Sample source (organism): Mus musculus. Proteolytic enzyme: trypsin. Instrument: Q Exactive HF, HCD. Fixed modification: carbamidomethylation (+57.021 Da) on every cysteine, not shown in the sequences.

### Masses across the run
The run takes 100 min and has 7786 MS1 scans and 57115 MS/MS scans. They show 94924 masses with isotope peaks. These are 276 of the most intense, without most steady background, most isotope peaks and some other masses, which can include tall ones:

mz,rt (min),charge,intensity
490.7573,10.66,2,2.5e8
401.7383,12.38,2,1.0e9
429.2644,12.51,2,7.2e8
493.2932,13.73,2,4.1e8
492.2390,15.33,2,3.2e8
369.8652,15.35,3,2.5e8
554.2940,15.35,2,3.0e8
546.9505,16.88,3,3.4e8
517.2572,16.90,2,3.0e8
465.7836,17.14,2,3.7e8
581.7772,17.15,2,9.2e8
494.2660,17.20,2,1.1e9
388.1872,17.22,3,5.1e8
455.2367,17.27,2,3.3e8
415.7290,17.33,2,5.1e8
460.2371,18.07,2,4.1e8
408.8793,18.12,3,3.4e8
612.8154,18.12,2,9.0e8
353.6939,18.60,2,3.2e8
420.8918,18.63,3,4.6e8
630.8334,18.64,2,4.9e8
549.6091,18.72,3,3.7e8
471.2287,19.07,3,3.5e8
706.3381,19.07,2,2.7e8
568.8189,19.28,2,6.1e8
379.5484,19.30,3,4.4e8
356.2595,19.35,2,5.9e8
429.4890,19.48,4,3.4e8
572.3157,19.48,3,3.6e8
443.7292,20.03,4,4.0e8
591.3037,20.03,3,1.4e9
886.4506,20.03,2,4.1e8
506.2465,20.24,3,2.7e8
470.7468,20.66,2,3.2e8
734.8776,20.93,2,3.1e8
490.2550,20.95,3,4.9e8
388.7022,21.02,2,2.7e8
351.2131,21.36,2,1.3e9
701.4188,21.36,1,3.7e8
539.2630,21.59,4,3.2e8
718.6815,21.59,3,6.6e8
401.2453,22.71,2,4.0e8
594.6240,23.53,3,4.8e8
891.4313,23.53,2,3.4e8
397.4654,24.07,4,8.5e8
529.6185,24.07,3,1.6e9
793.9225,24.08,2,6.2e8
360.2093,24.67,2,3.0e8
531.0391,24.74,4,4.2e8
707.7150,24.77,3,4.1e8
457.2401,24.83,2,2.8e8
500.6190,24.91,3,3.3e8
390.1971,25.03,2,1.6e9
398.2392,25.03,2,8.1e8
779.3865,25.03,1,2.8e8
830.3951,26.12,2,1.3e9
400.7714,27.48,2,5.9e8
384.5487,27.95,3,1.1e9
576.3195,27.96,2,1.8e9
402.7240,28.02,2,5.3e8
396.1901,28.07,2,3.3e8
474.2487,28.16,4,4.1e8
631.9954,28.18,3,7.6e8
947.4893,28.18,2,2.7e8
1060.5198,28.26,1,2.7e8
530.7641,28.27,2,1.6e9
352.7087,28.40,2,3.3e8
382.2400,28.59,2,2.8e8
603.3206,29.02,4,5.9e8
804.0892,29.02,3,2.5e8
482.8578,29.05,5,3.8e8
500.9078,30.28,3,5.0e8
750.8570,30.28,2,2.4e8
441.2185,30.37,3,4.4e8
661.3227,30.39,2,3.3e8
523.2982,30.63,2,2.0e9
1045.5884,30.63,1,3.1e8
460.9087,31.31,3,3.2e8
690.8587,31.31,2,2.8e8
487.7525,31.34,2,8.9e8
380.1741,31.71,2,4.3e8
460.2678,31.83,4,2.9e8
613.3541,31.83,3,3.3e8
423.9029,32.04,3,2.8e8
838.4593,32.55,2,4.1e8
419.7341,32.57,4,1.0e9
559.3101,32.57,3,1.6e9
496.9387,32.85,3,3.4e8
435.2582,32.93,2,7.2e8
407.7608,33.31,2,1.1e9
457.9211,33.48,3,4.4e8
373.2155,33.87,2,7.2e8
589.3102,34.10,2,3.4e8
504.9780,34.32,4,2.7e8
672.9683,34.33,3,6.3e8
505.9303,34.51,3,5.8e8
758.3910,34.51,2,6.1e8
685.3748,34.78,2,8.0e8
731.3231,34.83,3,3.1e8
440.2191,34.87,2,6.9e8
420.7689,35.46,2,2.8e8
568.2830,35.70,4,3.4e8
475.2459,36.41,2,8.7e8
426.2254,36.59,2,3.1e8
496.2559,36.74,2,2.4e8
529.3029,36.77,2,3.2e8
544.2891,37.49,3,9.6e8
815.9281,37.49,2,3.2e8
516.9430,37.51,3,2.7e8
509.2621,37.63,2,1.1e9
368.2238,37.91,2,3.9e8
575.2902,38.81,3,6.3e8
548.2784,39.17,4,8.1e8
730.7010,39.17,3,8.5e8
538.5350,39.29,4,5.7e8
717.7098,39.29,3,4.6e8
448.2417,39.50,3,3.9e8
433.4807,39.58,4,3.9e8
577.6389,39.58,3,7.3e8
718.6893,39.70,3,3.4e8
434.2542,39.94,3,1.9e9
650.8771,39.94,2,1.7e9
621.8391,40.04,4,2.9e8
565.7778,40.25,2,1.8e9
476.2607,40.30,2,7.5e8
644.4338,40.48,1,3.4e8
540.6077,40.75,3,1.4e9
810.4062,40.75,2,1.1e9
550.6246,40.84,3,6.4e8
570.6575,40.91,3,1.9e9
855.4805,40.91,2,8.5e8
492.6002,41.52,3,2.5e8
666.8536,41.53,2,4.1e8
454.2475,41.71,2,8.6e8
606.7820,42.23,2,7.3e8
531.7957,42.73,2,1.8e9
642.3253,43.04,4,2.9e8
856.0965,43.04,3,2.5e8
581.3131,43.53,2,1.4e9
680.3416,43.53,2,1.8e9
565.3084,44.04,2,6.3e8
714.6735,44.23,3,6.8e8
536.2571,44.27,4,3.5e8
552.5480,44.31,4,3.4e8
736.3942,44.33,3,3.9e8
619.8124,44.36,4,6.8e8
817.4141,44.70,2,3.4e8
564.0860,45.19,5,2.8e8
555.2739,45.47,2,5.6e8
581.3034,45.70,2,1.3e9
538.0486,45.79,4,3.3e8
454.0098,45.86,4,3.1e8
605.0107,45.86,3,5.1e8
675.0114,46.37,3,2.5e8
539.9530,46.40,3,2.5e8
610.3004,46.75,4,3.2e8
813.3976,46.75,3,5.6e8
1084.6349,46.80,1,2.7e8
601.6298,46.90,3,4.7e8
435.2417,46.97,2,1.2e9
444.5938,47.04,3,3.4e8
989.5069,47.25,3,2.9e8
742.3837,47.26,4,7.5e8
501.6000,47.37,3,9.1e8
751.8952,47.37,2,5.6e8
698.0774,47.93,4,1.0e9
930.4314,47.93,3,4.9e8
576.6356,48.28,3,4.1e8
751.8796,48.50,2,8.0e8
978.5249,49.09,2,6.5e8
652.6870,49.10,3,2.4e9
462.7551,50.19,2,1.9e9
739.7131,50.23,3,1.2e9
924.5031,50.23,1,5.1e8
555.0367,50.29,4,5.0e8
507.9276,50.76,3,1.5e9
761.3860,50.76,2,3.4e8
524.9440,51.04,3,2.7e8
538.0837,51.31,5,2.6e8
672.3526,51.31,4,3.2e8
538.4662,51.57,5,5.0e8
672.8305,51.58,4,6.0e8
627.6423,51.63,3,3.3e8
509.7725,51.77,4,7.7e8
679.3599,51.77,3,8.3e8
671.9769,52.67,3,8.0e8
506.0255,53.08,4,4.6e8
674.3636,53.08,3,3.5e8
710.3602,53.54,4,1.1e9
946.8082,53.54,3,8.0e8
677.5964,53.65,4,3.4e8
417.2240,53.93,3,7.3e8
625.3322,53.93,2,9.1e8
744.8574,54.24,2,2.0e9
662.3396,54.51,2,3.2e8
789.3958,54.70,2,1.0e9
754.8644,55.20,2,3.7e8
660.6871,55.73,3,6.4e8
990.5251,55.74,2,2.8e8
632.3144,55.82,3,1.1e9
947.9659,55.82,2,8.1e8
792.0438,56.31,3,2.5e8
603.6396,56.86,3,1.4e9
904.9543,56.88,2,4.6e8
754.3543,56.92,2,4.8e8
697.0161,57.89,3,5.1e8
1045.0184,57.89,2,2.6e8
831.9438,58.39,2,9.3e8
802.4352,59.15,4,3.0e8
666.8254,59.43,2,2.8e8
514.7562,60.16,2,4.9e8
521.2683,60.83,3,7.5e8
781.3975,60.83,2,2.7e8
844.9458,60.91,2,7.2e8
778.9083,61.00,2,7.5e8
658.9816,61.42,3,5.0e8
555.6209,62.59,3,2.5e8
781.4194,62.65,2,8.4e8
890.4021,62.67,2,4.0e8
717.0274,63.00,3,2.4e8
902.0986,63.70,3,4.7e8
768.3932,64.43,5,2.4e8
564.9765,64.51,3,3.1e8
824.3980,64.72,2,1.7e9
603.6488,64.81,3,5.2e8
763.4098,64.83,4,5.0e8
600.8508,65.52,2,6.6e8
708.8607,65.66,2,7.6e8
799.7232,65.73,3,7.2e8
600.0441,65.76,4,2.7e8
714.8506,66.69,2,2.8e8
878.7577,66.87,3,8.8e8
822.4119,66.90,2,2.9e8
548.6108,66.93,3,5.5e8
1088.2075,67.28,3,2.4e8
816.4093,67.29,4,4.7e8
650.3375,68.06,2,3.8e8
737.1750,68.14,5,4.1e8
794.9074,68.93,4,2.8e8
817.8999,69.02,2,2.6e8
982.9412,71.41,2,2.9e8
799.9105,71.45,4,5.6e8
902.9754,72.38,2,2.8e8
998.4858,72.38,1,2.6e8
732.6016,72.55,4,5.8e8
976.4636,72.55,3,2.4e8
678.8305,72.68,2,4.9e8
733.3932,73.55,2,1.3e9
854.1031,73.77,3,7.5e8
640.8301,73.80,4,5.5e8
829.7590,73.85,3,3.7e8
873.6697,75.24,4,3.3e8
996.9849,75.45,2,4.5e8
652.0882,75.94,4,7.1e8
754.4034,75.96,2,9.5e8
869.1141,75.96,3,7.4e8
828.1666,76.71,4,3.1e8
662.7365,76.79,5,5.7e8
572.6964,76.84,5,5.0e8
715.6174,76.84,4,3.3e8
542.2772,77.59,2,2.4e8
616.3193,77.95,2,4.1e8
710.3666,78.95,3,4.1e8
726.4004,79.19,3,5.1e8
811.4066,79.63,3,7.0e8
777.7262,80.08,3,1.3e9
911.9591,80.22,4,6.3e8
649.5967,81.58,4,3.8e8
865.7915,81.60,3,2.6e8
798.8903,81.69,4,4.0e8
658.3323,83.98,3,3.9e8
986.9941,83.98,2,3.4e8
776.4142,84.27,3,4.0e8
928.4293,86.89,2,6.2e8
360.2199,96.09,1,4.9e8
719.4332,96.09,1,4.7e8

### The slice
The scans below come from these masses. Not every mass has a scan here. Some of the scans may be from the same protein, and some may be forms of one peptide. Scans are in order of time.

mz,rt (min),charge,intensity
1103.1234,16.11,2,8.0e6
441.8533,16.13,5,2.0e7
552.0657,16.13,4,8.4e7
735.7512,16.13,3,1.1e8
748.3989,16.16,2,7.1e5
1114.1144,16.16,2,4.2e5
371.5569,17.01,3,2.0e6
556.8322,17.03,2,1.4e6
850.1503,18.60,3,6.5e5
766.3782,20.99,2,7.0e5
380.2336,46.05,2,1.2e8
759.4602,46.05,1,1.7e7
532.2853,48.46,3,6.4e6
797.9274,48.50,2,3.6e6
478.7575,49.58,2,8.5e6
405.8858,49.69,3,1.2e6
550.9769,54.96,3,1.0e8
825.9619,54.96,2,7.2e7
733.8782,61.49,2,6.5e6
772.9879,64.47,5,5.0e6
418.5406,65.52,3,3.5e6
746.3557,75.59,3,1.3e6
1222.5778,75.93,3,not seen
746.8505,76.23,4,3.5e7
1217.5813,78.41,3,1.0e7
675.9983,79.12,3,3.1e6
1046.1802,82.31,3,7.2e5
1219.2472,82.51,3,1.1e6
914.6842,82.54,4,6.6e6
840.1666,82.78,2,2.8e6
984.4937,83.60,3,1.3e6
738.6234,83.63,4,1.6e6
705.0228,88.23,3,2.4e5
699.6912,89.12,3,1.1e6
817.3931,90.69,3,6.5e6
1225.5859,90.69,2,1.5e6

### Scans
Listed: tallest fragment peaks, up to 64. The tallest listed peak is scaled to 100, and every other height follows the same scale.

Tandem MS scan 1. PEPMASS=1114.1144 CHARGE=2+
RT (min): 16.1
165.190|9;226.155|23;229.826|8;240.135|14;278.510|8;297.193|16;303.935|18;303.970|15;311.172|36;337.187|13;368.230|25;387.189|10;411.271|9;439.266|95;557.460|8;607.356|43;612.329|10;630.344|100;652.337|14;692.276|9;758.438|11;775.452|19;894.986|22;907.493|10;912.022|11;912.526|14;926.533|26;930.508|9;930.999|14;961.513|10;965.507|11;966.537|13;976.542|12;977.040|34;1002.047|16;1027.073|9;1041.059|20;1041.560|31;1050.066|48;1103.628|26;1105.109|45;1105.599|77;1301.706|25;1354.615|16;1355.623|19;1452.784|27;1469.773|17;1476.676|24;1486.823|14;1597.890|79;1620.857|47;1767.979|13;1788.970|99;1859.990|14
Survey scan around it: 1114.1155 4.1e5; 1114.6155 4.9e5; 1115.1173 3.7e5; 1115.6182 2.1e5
Fragment annotation: nothing assigned
Rank 1: no confident match

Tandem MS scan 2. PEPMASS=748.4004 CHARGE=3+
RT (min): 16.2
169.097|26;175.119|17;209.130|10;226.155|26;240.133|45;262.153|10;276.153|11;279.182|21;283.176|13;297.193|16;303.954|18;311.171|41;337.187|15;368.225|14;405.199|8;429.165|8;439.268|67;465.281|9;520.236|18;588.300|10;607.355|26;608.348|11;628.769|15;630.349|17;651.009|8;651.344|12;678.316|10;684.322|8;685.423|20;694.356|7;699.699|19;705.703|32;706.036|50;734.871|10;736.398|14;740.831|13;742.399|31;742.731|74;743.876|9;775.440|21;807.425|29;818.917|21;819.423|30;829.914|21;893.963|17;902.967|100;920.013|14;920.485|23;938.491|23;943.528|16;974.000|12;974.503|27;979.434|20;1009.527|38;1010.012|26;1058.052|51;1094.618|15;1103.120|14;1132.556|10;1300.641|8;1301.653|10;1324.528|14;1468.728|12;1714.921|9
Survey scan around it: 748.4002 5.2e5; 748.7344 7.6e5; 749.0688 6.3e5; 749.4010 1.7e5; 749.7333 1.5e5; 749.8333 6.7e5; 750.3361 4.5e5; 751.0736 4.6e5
Fragment annotation: nothing assigned
Rank 1: unassigned

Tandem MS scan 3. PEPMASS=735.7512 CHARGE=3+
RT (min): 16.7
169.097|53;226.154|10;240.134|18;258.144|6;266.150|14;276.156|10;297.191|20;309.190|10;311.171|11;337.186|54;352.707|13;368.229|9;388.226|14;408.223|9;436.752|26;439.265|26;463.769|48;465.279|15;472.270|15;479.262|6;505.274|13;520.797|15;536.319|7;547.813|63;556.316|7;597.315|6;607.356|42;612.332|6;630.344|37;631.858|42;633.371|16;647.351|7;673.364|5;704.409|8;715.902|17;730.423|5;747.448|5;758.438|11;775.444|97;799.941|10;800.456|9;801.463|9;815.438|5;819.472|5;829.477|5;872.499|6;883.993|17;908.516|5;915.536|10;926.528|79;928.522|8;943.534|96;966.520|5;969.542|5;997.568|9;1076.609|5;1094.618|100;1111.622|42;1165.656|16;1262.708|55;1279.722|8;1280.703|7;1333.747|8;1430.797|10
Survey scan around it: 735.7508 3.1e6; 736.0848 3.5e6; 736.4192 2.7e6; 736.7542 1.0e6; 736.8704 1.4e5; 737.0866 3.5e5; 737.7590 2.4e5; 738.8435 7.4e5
Fragment annotation: 169.097 int PA, 226.154 b2, 240.134 int PAA, 258.144 y2-H2O, 266.150 int PAP, 276.156 y2, 297.191 b3, 311.171 int PAAA, 337.186 int APAP, 352.707 b8++, 368.229 b4, 388.226 b9++, 408.223 int PAAAP, 436.752 b10++, 439.265 b5, 463.769 y8++, 465.279 int PAPAK, 472.270 b11++, 479.262 int PAAAPA, 505.274 int PAPAPA, 520.797 b12++, 536.319 b6, 547.813 y10++, 556.316 b13++, 607.356 b7, 612.332 y5-H2O, 630.344 y5, 631.858 y12++, 704.409 b8, 715.902 y14++, 747.448 a9, 758.438 y6, 775.444 b9, 799.941 y16++, 829.477 y7, 872.499 b10, 883.993 y18++, 908.516 y8-H2O, 915.536 a11, 926.528 y8, 943.534 b11, 997.568 y9, 1076.609 y10-H2O, 1094.618 y10, 1111.622 b13, 1165.656 y11, 1262.708 y12, 1279.722 b15, 1333.747 y13, 1430.797 y14
Rank 1: KPAAAPAPAPAPAPAPAKPKEEK
Assignment confidence: firm, 99%

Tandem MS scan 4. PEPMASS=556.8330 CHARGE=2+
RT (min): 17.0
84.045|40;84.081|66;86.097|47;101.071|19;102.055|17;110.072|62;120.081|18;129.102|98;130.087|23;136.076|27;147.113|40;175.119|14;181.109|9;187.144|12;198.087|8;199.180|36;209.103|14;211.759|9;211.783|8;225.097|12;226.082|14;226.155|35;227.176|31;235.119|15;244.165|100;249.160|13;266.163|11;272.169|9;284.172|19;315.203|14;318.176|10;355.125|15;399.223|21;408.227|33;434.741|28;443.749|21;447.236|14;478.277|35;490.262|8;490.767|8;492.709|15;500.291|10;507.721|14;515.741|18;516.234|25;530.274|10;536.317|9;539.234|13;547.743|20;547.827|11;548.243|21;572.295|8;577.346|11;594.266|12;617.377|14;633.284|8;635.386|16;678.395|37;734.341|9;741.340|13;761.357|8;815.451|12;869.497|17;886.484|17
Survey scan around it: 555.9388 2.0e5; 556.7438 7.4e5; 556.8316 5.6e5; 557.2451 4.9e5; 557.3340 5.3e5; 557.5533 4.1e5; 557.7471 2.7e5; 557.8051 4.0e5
Fragment annotation: 84.081 imm(K-NH3), 86.097 imm(L/I), 110.072 imm(H), 129.102 y1-H2O, 130.087 y1-NH3, 147.113 y1, 181.109 int AH-CO, 199.180 a2, 209.103 int AH, 226.155 y2-H2O, 227.176 b2, 235.119 int PH, 244.165 y2, 399.223 y7-H2O++, 408.227 y7++, 434.741 y8-H2O++, 443.749 y8++, 478.277 y4, 500.291 y9++, 536.317 b5, 547.827 p-H2O++, 577.346 y5, 617.377 b6-H2O, 635.386 b6, 678.395 y6, 815.451 y7, 869.497 b8, 886.484 y8
Rank 1: LLAHTVPHPK
Assignment confidence: firm, 99%

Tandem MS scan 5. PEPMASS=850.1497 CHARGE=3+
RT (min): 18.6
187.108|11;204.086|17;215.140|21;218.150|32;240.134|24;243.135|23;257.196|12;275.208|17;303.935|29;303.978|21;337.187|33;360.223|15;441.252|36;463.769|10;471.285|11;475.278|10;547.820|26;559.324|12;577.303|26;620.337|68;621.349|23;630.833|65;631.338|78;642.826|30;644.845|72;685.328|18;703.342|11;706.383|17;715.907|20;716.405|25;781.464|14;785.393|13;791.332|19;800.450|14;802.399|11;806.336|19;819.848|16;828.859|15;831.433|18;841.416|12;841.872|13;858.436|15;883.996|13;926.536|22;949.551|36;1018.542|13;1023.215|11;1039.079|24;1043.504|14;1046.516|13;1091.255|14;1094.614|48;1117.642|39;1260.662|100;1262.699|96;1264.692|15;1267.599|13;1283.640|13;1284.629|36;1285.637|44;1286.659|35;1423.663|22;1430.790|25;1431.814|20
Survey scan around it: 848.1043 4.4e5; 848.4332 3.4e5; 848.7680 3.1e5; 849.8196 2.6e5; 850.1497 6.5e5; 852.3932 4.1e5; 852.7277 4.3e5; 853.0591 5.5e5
Fragment annotation: 187.108 a2, 240.134 int PAA, 337.187 int APAP, 463.769 y8++, 471.285 b4, 475.278 b10++, 547.820 y10++, 559.324 b12++, 715.907 y14++, 716.405 y14++ isotope, 781.464 b8, 883.996 y18++, 926.536 y8, 949.551 b10, 1039.079 y22++, 1094.614 y10, 1117.642 b12, 1262.699 y12, 1430.790 y14
Rank 1: DVKKPAAAPAPAPAPAPAPAKPKEEK as its M+1 isotope
Assignment confidence: good, 90%

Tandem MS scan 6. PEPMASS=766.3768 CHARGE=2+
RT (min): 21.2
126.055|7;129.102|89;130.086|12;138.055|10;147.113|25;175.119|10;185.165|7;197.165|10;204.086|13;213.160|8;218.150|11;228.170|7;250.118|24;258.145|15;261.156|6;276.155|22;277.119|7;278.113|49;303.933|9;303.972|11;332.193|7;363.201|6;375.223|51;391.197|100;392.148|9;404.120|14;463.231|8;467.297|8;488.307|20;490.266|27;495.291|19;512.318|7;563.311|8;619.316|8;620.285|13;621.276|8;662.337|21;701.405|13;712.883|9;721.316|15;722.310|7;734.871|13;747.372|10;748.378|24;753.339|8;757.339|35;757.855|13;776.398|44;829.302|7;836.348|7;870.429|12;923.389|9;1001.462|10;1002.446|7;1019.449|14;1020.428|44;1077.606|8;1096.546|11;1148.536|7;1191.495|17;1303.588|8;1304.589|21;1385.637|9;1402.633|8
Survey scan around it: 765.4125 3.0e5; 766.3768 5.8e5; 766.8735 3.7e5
Fragment annotation: 129.102 y1-H2O, 130.086 y1-NH3, 147.113 y1, 218.150 y2, 228.170 b2, 332.193 y3, 463.231 y4, 495.291 b5-NH3, 512.318 b5, 721.316 y6, 757.855 p-NH3++, 836.348 y7, 1020.428 y9, 1191.495 y11, 1304.589 y12, 1385.637 b13
Rank 1: KVLGNPSN[Deamidated]EEMNAK
Assignment confidence: firm, 98%

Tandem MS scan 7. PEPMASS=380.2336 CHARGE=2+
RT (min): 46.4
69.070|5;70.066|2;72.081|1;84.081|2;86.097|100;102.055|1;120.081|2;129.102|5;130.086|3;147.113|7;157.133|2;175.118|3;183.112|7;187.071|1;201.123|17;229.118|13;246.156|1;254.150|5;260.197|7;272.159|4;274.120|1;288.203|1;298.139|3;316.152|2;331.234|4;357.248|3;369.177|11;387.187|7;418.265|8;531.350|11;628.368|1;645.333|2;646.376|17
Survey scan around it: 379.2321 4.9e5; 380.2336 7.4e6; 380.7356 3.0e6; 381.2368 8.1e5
Fragment annotation: 84.081 imm(K-NH3), 86.097 imm(L/I), 129.102 y1-H2O, 130.086 y1-NH3, 147.113 y1, 201.123 a2, 229.118 b2, 254.150 int LSA-H2O, 260.197 y2, 272.159 int LSA, 298.139 int DLS-H2O, 316.152 int DLS, 331.234 y3, 387.187 int DLSA, 418.265 y4, 531.350 y5, 628.368 y6-H2O, 646.376 y6
Rank 1: IDLSAIK
Assignment confidence: firm, 98%

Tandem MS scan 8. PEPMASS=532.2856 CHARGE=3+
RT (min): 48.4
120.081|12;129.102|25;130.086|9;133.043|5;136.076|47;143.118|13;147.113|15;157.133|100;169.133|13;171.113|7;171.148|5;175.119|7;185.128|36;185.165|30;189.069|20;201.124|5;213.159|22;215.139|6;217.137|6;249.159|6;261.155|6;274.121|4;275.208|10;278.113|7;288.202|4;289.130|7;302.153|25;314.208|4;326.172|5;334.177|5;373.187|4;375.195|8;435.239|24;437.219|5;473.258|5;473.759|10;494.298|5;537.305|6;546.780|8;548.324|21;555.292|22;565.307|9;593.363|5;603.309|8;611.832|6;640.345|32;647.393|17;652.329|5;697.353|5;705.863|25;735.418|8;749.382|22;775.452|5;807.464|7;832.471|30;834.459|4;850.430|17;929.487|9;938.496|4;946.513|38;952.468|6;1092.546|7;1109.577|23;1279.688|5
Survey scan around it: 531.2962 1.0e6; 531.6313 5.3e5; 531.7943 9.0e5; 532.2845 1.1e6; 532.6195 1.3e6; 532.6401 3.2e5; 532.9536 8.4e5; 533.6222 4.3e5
Fragment annotation: 129.102 y1-H2O, 130.086 y1-NH3, 133.043 imm(C(cam)), 136.076 imm(Y), 143.118 int GL-CO, 147.113 y1, 157.133 a2, 171.113 int GL, 185.128 b2, 189.069 int MG, 274.121 int LC, 275.208 y2, 278.113 int YN, 302.153 int LMG, 334.177 int GLY, 373.187 b4, 435.239 y3, 473.759 y8++, 546.780 y9-NH3++, 548.324 y4, 555.292 y9++, 611.832 y10++, 640.345 y11++, 647.393 y5, 697.353 y12-NH3++, 705.863 y12++, 775.452 y6, 832.471 y7, 929.487 y8-NH3, 946.513 y8, 1092.546 y9-NH3, 1109.577 y9, 1279.688 y11
Rank 1: ALMGLYNGQVLCKK
Assignment confidence: firm, 99%
Apparently also in the isolation window: VLTPDLYNK (2+), giving 213.159 b2, 261.155 y2, 314.208 b3, 537.305 y4, 652.329 y5, 749.382 y6, 850.430 y7

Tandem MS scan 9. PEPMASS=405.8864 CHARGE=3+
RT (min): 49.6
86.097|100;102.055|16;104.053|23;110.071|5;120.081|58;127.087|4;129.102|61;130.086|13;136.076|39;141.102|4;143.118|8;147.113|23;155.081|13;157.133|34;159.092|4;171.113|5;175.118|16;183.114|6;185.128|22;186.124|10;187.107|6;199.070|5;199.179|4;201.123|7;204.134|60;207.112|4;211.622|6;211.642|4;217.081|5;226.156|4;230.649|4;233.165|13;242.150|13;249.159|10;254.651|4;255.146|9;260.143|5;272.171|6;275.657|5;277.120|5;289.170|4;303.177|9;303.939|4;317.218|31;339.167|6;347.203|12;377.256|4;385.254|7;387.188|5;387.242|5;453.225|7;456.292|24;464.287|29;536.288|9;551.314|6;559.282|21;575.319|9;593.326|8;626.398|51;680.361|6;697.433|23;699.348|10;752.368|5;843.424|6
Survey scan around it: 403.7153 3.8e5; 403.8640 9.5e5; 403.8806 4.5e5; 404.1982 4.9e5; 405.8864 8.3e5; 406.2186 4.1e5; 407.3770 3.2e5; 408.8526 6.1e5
Fragment annotation: 86.097 imm(L/I), 102.055 imm(E), 104.053 imm(M), 120.081 imm(F), 129.102 y1-H2O, 130.086 y1-NH3, 136.076 imm(Y), 143.118 int LG-CO, 147.113 y1, 171.113 int LG, 186.124 y2-H2O, 187.107 y2-NH3, 199.070 int SE-H2O, 204.134 y2, 217.081 int SE, 260.143 b2, 277.120 int EF, 317.218 y3, 464.287 y4, 536.288 b4, 575.319 y5-H2O, 593.326 y5, 680.361 y6, 752.368 b6, 843.424 y7
Rank 1: MKLYSEFLGK
Assignment confidence: firm, 99%

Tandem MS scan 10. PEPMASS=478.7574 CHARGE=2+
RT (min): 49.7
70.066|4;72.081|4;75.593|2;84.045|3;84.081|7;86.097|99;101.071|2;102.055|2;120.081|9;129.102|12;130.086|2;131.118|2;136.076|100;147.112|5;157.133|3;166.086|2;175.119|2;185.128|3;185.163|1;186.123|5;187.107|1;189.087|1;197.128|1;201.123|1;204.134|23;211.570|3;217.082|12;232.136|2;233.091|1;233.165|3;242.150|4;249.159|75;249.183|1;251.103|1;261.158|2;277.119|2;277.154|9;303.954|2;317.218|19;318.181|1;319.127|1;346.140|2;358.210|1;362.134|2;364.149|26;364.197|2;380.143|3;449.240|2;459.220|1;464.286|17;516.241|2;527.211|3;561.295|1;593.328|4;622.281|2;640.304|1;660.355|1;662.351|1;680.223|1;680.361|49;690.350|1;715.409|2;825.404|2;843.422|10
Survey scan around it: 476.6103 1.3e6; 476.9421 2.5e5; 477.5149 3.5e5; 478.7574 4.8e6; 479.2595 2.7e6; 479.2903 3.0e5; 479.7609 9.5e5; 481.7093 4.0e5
Compared with scan 9, the neutral mass is about 259.14 Da lighter. Shared peaks include that scan's y1, y2, y3, y4, y5, y6 and y7. Shifted by that mass: that scan's b4 to 277.154 (b2 here).
Fragment annotation: 84.045 imm(E-H2O), 84.081 imm(K-NH3), 86.097 imm(L/I), 102.055 imm(E), 120.081 imm(F), 129.102 y1-H2O, 130.086 y1-NH3, 136.076 imm(Y), 147.112 y1, 186.123 y2-H2O, 187.107 y2-NH3, 189.087 int SE-CO, 204.134 y2, 217.082 int SE, 233.091 int YS-H2O, 233.165 int FL-CO, 249.159 a2, 251.103 int YS, 261.158 int FL, 277.119 int EF, 277.154 b2, 317.218 y3, 318.181 int FLG, 346.140 int SEF-H2O, 362.134 int YSE-H2O, 364.149 int SEF, 380.143 int YSE, 464.286 y4, 527.211 int YSEF, 593.328 y5, 622.281 b5-H2O, 662.351 y6-H2O, 680.361 y6, 843.422 y7
Rank 1: LYSEFLGK
Assignment confidence: firm, 99%

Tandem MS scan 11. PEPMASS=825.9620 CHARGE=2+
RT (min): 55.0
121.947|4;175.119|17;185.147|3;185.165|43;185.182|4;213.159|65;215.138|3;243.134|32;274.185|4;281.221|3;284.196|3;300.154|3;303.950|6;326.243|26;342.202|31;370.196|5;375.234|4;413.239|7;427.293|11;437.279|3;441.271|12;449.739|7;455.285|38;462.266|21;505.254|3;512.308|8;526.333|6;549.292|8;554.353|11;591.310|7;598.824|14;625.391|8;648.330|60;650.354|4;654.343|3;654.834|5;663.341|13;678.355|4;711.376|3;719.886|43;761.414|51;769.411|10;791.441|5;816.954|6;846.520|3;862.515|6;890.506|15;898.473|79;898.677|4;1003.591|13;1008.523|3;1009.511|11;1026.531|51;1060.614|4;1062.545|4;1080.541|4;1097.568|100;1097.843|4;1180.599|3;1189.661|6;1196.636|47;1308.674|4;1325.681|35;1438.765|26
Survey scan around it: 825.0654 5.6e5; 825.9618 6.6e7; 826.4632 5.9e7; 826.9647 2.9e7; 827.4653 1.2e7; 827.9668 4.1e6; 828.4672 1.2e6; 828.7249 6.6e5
Fragment annotation: 175.119 y1, 185.165 a2, 213.159 b2, 215.138 int LE-CO, 243.134 int LE, 274.185 y2, 300.154 int EVA, 326.243 b3, 342.202 int VLE, 375.234 y3, 413.239 int LEVA, 427.293 a4, 437.279 b4-H2O, 441.271 int VLEV, 449.739 y8++, 455.285 b4, 462.266 y4, 505.254 y9-NH3++, 549.292 y10++, 554.353 b5, 591.310 y5, 598.824 y11++, 625.391 b6, 648.330 y6, 654.343 y12-H2O++, 654.834 y12-NH3++, 663.341 y12++, 711.376 y13-NH3++, 719.886 y13++, 761.414 y7, 816.954 p-H2O++, 862.515 a8, 890.506 b8, 898.473 y8, 1003.591 b9, 1008.523 y9-H2O, 1009.511 y9-NH3, 1026.531 y9, 1060.614 b10, 1080.541 y10-NH3, 1097.568 y10, 1189.661 b11, 1196.636 y11, 1325.681 y12, 1438.765 y13
Rank 1: LVLEVAQHLGESTVR
Assignment confidence: firm, 99%

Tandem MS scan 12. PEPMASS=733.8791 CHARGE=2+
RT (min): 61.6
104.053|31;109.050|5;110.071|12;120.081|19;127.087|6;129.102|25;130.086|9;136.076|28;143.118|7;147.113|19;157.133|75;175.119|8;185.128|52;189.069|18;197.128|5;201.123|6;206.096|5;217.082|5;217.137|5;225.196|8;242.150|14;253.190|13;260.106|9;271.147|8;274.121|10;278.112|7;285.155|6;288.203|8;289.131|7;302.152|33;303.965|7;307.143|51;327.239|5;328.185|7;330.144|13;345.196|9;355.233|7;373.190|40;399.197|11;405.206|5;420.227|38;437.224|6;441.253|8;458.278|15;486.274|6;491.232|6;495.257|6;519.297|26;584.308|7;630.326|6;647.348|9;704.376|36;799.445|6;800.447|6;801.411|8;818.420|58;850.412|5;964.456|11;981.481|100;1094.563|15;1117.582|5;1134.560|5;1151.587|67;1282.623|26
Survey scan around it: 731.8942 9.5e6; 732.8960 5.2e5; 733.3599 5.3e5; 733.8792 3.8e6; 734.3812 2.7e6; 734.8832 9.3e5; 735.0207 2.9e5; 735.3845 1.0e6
Relative to scan 8, this peptide measures about 128.09 Da lighter. The peaks in common include scan 8's b2, b4 and y1. Moved by the same mass: scan 8's y3 to 307.143 (y2 here), y4 to 420.227 (y3 here), y5 to 519.297 (y4 here), y6 to 647.348 (y5 here), y7 to 704.376 (y6 here).
Fragment annotation: 104.053 imm(M), 129.102 y1-H2O, 130.086 y1-NH3, 136.076 imm(Y), 147.113 y1, 157.133 a2, 185.128 b2, 189.069 int MG, 274.121 int LC, 278.112 int YN, 285.155 int GQV, 289.131 y2-H2O, 302.152 int LMG, 307.143 y2, 345.196 a4, 373.190 b4, 399.197 int NGQV, 420.227 y3, 458.278 a5, 486.274 b5, 519.297 y4, 630.326 y5-NH3, 647.348 y5, 704.376 y6, 818.420 y7, 964.456 y8-NH3, 981.481 y8, 1094.563 y9, 1134.560 y10-NH3, 1151.587 y10, 1282.623 y11
Rank 1: ALMGLYNGQVLCK
Assignment confidence: firm, 99%

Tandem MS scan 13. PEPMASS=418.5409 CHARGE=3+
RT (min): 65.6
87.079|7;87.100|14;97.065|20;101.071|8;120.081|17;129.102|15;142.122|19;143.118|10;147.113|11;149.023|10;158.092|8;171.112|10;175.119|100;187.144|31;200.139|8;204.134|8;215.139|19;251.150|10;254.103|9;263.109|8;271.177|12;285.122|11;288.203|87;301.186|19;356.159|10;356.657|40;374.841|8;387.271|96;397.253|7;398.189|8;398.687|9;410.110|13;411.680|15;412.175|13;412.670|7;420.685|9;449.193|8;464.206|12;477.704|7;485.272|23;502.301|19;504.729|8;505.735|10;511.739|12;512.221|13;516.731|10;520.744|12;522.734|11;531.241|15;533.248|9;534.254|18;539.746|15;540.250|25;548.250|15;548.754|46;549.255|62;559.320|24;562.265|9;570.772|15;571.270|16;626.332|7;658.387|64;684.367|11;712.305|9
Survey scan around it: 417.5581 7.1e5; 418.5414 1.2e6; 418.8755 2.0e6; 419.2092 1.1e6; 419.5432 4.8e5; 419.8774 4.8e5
Fragment annotation: nothing assigned
Rank 1: not identified

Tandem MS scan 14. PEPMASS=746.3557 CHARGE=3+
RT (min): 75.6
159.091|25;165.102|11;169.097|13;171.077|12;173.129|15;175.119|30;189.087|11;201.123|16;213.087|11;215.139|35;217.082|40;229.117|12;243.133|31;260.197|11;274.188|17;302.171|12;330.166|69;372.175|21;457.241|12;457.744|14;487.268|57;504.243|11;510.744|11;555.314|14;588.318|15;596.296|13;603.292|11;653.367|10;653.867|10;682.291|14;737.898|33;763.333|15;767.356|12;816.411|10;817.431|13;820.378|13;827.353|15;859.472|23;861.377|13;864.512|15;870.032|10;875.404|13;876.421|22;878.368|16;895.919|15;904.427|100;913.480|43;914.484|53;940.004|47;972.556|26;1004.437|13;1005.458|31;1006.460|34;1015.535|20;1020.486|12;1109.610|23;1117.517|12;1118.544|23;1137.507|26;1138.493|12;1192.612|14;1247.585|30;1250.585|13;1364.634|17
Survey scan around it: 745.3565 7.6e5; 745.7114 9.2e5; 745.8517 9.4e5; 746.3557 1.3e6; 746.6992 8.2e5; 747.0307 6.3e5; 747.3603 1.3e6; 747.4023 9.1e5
Fragment annotation: nothing assigned
Rank 1: none found

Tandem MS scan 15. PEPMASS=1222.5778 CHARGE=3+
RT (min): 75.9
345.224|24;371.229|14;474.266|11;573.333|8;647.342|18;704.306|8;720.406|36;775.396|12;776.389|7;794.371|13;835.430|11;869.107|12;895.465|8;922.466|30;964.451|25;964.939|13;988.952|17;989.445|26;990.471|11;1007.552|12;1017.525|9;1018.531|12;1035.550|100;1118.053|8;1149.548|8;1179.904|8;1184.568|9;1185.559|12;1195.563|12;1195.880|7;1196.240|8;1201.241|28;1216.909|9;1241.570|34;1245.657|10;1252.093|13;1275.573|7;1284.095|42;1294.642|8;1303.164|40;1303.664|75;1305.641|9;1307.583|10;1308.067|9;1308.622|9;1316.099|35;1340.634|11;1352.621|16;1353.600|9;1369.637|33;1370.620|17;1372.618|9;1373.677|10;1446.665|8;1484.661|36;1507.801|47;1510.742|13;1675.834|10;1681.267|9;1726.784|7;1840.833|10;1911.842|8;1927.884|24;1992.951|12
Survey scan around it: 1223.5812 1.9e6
Fragment annotation: 345.224 y3, 371.229 b3, 474.266 y4, 573.333 y5, 647.342 b5, 704.306 int PM[Oxidation]M[Oxidation]QAI, 720.406 y6, 775.396 b6, 835.430 y7, 922.466 b7, 964.451 y17++, 1007.552 a8, 1017.525 b8-H2O, 1018.531 b8-NH3, 1035.550 b8, 1184.568 y10, 1185.559 y21-NH3++, 1201.241 p-CH4SO+++, 1216.909 p-NH3+++, 1241.570 y11, 1284.095 y23-CH4SO++, 1307.583 y23-NH3++, 1316.099 y23++, 1340.634 y24-CH4SO++, 1352.621 y12-NH3, 1369.637 y12, 1372.618 y24++, 1484.661 y13, 1681.267 b29-NH3++, 1726.784 y15, 1840.833 y16, 1927.884 y17
Rank 1: KIEFEQFLPM[Oxidation]M[Oxidation]QAISNNKDQGGYEDFVEGLR
Assignment confidence: firm, 99%

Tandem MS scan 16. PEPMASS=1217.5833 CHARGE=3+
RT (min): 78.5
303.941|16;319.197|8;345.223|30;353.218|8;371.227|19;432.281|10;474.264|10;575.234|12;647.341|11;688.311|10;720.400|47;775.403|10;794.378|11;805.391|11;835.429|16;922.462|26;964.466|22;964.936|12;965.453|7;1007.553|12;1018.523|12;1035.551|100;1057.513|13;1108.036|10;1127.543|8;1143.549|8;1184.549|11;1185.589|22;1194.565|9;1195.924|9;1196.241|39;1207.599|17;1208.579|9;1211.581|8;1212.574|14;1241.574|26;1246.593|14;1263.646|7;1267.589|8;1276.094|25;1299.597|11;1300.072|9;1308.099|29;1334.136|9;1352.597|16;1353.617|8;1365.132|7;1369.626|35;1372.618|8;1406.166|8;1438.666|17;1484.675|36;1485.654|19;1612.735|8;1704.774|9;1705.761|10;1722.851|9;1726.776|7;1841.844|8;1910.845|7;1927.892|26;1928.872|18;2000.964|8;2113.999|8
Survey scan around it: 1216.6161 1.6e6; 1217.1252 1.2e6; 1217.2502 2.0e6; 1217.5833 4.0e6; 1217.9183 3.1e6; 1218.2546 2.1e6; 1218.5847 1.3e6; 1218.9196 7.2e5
Fragment annotation: 345.223 y3, 353.218 b3-H2O, 371.227 b3, 474.264 y4, 575.234 int PMM[Oxidation]QA, 647.341 b5, 688.311 int PMM[Oxidation]QAI, 720.400 y6, 775.403 b6, 805.391 b13++, 835.429 y7, 922.462 b7, 964.466 y8, 1007.553 a8, 1018.523 b8-NH3, 1035.551 b8, 1127.543 y9, 1184.549 y10, 1211.581 p-NH3+++, 1241.574 y11, 1246.593 b10-NH3, 1263.646 b10, 1276.094 y23-CH4SO++, 1299.597 y23-NH3++, 1308.099 y23++, 1352.597 y12-NH3, 1369.626 y12, 1484.675 y13, 1612.735 y14, 1704.774 y29++, 1722.851 b14, 1726.776 y15, 1910.845 y17-NH3, 1927.892 y17
Rank 1: KIEFEQFLPMM[Oxidation]QAISNNKDQGGYEDFVEGLR as its M+1 isotope
Assignment confidence: tentative, 50%
Lower-ranked matches: KIEFEQFLPMM[Oxidation]QAISN[Deamidated]NKDQGGYEDFVEGLR, speculative, 25%; KIEFEQFLPMM[Oxidation]QAISNN[Deamidated]KDQGGYEDFVEGLR, speculative, 5%; another sequence or form, speculative, 20%

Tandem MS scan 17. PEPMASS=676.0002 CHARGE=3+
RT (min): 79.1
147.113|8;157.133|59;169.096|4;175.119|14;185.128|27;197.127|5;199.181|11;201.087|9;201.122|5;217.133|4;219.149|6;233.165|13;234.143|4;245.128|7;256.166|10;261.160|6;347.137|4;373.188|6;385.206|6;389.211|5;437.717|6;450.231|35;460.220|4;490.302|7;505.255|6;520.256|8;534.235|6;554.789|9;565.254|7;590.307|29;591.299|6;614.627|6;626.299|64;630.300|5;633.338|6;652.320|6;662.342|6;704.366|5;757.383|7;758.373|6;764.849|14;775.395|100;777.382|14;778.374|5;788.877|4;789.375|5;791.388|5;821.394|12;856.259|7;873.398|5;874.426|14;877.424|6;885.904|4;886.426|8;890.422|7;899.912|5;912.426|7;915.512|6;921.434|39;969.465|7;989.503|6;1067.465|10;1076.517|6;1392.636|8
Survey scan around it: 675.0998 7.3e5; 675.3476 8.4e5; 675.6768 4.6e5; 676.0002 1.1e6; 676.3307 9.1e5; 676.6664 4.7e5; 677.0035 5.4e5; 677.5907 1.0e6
Fragment annotation: nothing assigned
Rank 1: unassigned

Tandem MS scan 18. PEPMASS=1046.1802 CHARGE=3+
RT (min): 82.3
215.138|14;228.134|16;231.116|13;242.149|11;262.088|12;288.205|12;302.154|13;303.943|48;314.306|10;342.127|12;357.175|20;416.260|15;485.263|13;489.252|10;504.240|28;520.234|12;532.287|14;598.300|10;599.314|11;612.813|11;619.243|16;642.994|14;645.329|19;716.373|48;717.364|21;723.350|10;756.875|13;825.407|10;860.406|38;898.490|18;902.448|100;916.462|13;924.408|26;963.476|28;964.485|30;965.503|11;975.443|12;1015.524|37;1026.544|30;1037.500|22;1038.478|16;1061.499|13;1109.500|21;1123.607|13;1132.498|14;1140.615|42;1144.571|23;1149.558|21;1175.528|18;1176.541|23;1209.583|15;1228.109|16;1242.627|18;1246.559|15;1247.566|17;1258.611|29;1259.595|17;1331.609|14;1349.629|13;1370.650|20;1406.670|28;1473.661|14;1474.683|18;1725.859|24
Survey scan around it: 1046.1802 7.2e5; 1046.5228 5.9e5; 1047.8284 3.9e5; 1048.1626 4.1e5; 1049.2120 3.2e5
Fragment annotation: 288.205 y2, 357.175 int EVQ, 416.260 y3, 612.813 b11-H2O++, 645.329 y5, 716.373 y6, 898.490 b8, 902.448 y7, 1015.524 y8, 1026.544 b9, 1061.499 b18++, 1144.571 y9, 1242.627 b11, 1259.595 y10
Rank 1: VNTLNKEVQSEFIEVM[Oxidation]N[Deamidated]EIWANDQIR
Assignment confidence: good, 85%
Lower-ranked matches: VNTLNKEVQSEFIEVM[Oxidation]NEIWANDQIR as its M+1 isotope, speculative, 5%
Either deamidation, or the instrument picked a heavier isotope.

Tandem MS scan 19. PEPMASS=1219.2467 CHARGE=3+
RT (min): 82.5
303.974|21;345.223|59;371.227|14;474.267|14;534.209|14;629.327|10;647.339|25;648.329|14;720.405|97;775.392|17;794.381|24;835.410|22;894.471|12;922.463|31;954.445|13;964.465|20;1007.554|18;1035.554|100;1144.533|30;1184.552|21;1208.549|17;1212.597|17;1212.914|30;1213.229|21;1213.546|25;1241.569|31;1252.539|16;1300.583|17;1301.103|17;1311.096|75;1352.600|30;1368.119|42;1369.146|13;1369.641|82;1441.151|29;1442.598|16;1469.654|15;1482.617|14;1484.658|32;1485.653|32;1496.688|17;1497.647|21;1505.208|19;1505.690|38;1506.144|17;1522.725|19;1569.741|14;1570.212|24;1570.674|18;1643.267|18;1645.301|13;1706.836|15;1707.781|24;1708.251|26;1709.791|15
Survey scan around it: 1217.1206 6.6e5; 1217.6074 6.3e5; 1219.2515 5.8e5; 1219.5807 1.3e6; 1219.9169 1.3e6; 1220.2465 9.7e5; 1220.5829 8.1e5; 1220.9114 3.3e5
Against scan 15, the neutral mass is about 9.99 Da lighter. Shared peaks include that scan's b7, b8, y3, y4, y6, y10, y11 and y12. Moved by the same mass, divided by the ion's charge: scan 15's y23++ to 1311.096.
Fragment annotation: 345.223 y3, 371.227 b3, 474.267 y4, 629.327 b5-H2O, 647.339 b5, 720.405 y6, 775.392 b6, 894.471 a7, 922.463 b7, 964.465 y8, 1007.554 a8, 1035.554 b8, 1184.552 y10, 1213.229 p-H2O+++, 1213.546 p-NH3+++, 1241.569 y11, 1311.096 y23++, 1352.600 y12-NH3, 1369.641 y12, 1441.151 y25++, 1496.688 y26-NH3++, 1505.208 y26++, 1505.690 b12-NH3, 1522.725 b12, 1569.741 y27++, 1643.267 y28++, 1706.836 b14, 1707.781 y29++
Rank 1: KIEFEQFLPMMQAISNNKDQGGYEDFVEGLR with a sodium ion in place of a proton (+21.982 Da) (unlocalised)
Assignment confidence: good, 90%

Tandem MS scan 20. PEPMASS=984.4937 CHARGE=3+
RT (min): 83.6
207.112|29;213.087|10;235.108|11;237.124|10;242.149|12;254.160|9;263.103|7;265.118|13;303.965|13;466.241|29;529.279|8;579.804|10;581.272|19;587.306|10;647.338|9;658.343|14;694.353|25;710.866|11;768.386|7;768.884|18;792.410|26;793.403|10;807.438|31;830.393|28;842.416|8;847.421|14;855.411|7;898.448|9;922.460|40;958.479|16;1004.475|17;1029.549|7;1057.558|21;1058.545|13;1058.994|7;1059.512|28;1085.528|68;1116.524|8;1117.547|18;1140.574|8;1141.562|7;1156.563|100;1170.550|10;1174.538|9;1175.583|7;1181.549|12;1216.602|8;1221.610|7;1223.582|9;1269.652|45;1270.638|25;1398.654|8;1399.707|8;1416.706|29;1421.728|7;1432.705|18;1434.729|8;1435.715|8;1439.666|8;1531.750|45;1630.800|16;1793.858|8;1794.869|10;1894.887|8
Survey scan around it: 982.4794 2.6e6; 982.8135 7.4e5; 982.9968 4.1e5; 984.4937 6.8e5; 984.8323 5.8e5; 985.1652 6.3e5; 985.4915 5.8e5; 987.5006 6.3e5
Fragment annotation: 207.112 int AY-CO, 235.108 int AY, 237.124 int TY-CO, 254.160 b2, 263.103 int DF, 265.118 int TY, 466.241 y3, 529.279 b9++, 579.804 b10++, 581.272 y4, 587.306 b4, 658.343 b5, 694.353 y5, 710.866 b12++, 768.386 b13++, 807.438 y6, 830.393 b7, 898.448 b15++, 922.460 y7, 958.479 b8, 1057.558 b9, 1085.528 y8, 1140.574 b10-H2O, 1141.562 b10-NH3, 1156.563 y9, 1269.652 y10, 1399.707 y11-NH3, 1416.706 y11, 1531.750 y12, 1630.800 y13, 1793.858 y14, 1794.869 y14 isotope, 1894.887 y15
Rank 1: RPWFAGDKVTYVDFLAYDILDQYR
Assignment confidence: firm, 99%

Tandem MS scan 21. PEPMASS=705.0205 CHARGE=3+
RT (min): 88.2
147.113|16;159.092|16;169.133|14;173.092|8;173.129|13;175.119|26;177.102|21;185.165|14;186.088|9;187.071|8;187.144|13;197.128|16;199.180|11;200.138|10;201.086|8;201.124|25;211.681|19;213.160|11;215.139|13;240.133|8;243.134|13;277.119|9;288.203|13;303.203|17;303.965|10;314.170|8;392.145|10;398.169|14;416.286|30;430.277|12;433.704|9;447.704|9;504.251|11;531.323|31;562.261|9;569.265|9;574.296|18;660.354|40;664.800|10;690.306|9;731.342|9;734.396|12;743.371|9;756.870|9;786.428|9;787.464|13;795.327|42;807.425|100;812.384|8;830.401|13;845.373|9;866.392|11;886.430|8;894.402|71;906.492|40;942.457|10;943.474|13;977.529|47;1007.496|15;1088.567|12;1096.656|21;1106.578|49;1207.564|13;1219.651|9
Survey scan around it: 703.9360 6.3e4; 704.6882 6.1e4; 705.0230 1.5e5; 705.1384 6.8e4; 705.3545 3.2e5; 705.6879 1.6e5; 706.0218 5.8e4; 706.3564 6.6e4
Fragment annotation: 147.113 y1, 173.092 int EA-CO, 177.102 a2, 185.165 int VI-CO, 187.071 int AD, 200.138 int KA, 201.086 int EA, 213.160 int VI, 215.139 int IE-CO, 243.134 int IE, 277.119 int FE, 303.203 y3, 314.170 int IEA, 392.145 int FED, 398.169 b7++, 416.286 y4, 447.704 b8++, 504.251 b9++, 660.354 y6, 795.327 b7, 807.425 y7, 830.401 b8-CH4SO, 894.402 b8, 906.492 y8, 977.529 y9, 1007.496 b9, 1088.567 y10-H2O, 1106.578 y10, 1207.564 b11, 1219.651 y11
Rank 1: GFEKADM[Oxidation]VIEAVFEDLGVK
Assignment confidence: firm, 99%

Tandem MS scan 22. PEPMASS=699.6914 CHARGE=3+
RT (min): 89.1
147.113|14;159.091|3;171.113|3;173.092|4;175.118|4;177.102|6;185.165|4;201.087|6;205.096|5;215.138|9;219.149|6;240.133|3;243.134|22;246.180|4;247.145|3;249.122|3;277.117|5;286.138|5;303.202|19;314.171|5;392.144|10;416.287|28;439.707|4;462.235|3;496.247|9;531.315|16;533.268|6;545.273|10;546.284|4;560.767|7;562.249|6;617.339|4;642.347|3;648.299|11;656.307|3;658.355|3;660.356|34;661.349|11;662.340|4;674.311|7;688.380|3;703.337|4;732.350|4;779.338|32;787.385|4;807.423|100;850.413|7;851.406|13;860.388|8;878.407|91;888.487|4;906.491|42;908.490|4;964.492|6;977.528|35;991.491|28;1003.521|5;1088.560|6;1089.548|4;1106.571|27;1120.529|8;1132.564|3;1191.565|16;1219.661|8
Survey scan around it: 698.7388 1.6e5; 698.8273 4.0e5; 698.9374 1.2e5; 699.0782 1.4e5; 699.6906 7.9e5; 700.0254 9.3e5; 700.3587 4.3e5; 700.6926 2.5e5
Relative to scan 21, the neutral mass is about 15.99 Da lighter. Recurring here: that scan's y3, y4, y6, y7, y8, y9, y10 and y11. Shifted by that mass, divided by the ion's charge: scan 21's b7 to 779.338, b8 to 878.407, b8++ to 439.707, b9 to 991.491, b9++ to 496.247.
Fragment annotation: 147.113 y1, 171.113 int AV, 173.092 int EA-CO, 177.102 a2, 201.087 int EA, 205.096 b2, 215.138 int IE-CO, 219.149 int VF-CO, 243.134 int IE, 246.180 y2, 247.145 int VF, 249.122 int FE-CO, 277.117 int FE, 286.138 int DLG, 303.202 y3, 314.171 int IEA, 392.144 int FED, 416.287 y4, 439.707 b8++, 462.235 b4, 496.247 b9++, 531.315 y5, 533.268 b5, 545.273 y10-NH3++, 560.767 b10++, 642.347 y6-H2O, 648.299 b6, 660.356 y6, 779.338 b7, 807.423 y7, 850.413 a8, 860.388 b8-H2O, 878.407 b8, 888.487 y8-H2O, 906.491 y8, 977.528 y9, 991.491 b9, 1088.560 y10-H2O, 1089.548 y10-NH3, 1106.571 y10, 1120.529 b10, 1191.565 b11, 1219.661 y11
Rank 1: GFEKADMVIEAVFEDLGVK
Assignment confidence: firm, 99%

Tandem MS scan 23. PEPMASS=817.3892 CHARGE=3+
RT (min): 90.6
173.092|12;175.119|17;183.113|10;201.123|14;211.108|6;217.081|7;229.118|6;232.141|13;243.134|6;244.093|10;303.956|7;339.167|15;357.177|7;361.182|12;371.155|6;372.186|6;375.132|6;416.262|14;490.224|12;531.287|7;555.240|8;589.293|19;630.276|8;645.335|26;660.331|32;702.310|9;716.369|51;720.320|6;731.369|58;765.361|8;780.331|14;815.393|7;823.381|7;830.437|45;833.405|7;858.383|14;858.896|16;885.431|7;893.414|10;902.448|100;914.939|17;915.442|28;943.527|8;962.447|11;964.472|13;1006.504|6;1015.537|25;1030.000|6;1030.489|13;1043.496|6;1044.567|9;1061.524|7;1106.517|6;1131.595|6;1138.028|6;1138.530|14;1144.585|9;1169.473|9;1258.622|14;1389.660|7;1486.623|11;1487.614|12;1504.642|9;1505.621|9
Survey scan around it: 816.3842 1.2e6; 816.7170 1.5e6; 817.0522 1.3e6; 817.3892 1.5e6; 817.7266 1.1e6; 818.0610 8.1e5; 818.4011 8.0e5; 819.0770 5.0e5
Against scan 18, this peptide measures about 686.37 Da lighter. Recurring here: scan 18's y3, y5, y6, y7, y8 and y9.
Fragment annotation: 175.119 y1, 201.123 a2, 211.108 b2-H2O, 217.081 int SE, 229.118 b2, 243.134 int IE, 244.093 int NE, 339.167 b3-H2O, 357.177 b3, 375.132 int MNE, 416.262 y3, 531.287 y4, 555.240 b5-H2O, 645.335 y5, 702.310 b6-H2O, 716.369 y6, 720.320 b6, 815.393 b7-H2O, 833.405 b7, 902.448 y7, 962.447 b8, 1015.537 y8, 1043.496 b9-H2O, 1061.524 b9, 1144.585 y9, 1258.622 y10, 1389.660 y11
Rank 1: EVQSEFIEVMNEIWANDQIR
Assignment confidence: good, 90%

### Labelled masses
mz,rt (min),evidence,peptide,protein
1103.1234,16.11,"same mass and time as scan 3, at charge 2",KPAAAPAPAPAPAPAPAKPKEEK,Myl1
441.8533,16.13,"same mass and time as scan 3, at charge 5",KPAAAPAPAPAPAPAPAKPKEEK,Myl1
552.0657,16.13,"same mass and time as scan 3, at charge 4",KPAAAPAPAPAPAPAPAKPKEEK,Myl1
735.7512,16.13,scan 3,KPAAAPAPAPAPAPAPAKPKEEK,Myl1
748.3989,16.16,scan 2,unassigned,-
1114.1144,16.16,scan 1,unassigned,-
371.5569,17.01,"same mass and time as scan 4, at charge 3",LLAHTVPHPK,Phka1
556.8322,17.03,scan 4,LLAHTVPHPK,Phka1
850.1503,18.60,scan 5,DVKKPAAAPAPAPAPAPAPAKPKEEK as its M+1 isotope,Myl1
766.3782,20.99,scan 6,KVLGNPSN[Deamidated]EEMNAK,Myl1
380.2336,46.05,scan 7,IDLSAIK,Myl1 (or a close relative)
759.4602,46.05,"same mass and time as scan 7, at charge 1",IDLSAIK,Myl1 (or a close relative)
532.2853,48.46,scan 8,ALMGLYNGQVLCKK,Hadha
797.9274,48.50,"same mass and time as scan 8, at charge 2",ALMGLYNGQVLCKK,Hadha
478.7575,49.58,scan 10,LYSEFLGK,Gstm1 (or a close relative)
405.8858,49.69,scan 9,MKLYSEFLGK,Gstm1 (or a close relative)
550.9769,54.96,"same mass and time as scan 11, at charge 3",LVLEVAQHLGESTVR,Atp5f1b
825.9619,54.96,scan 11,LVLEVAQHLGESTVR,Atp5f1b
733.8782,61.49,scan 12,ALMGLYNGQVLCK,Hadha
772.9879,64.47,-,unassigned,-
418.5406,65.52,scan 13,unassigned,-
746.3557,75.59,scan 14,unassigned,-
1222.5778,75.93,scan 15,KIEFEQFLPM[Oxidation]M[Oxidation]QAISNNKDQGGYEDFVEGLR,Myl1
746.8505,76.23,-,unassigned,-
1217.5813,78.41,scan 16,KIEFEQFLPMM[Oxidation]QAISNNKDQGGYEDFVEGLR as its M+1 isotope (modification uncertain),Myl1
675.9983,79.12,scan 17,unassigned,-
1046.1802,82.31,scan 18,VNTLNKEVQSEFIEVM[Oxidation]N[Deamidated]EIWANDQIR,Hadha
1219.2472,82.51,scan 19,"KIEFEQFLPMMQAISNNKDQGGYEDFVEGLR, carrying a sodium ion in place of a proton (+21.982 Da) at an undetermined site",Myl1
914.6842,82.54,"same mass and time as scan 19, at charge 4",KIEFEQFLPMMQAISNNKDQGGYEDFVEGLR with a sodium ion in place of a proton (+21.982 Da) (unlocalised),Myl1
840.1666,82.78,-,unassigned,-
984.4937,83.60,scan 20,RPWFAGDKVTYVDFLAYDILDQYR,Gstm1 (or a close relative)
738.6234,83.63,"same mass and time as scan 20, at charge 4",RPWFAGDKVTYVDFLAYDILDQYR,Gstm1 (or a close relative)
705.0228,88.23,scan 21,GFEKADM[Oxidation]VIEAVFEDLGVK,Hadha
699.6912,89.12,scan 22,GFEKADMVIEAVFEDLGVK,Hadha
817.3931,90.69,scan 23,EVQSEFIEVMNEIWANDQIR,Hadha
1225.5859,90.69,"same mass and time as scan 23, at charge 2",EVQSEFIEVMNEIWANDQIR,Hadha

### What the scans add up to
- Scans 3, 5, 6, 7, 15, 16 and 19: 5 peptides of Myosin light chain 1/3, skeletal muscle isoform (Myl1, P05977). These scans cover residues 6-38 and 87-131 of its 188 residues. 1 of the peptides could also come from a close relative.
- Scans 8, 12, 18, 21, 22 and 23: 5 peptides of Trifunctional enzyme subunit alpha, mitochondrial (Hadha, Q8BMS1). These scans cover residues 61-86, 338-351 and 437-455 of its 763 residues.
- Scans 9, 10 and 20: 3 peptides of Glutathione S-transferase Mu 1 (Gstm1, P10649). These scans cover residues 135-168 of its 218 residues. Each could also come from a close relative.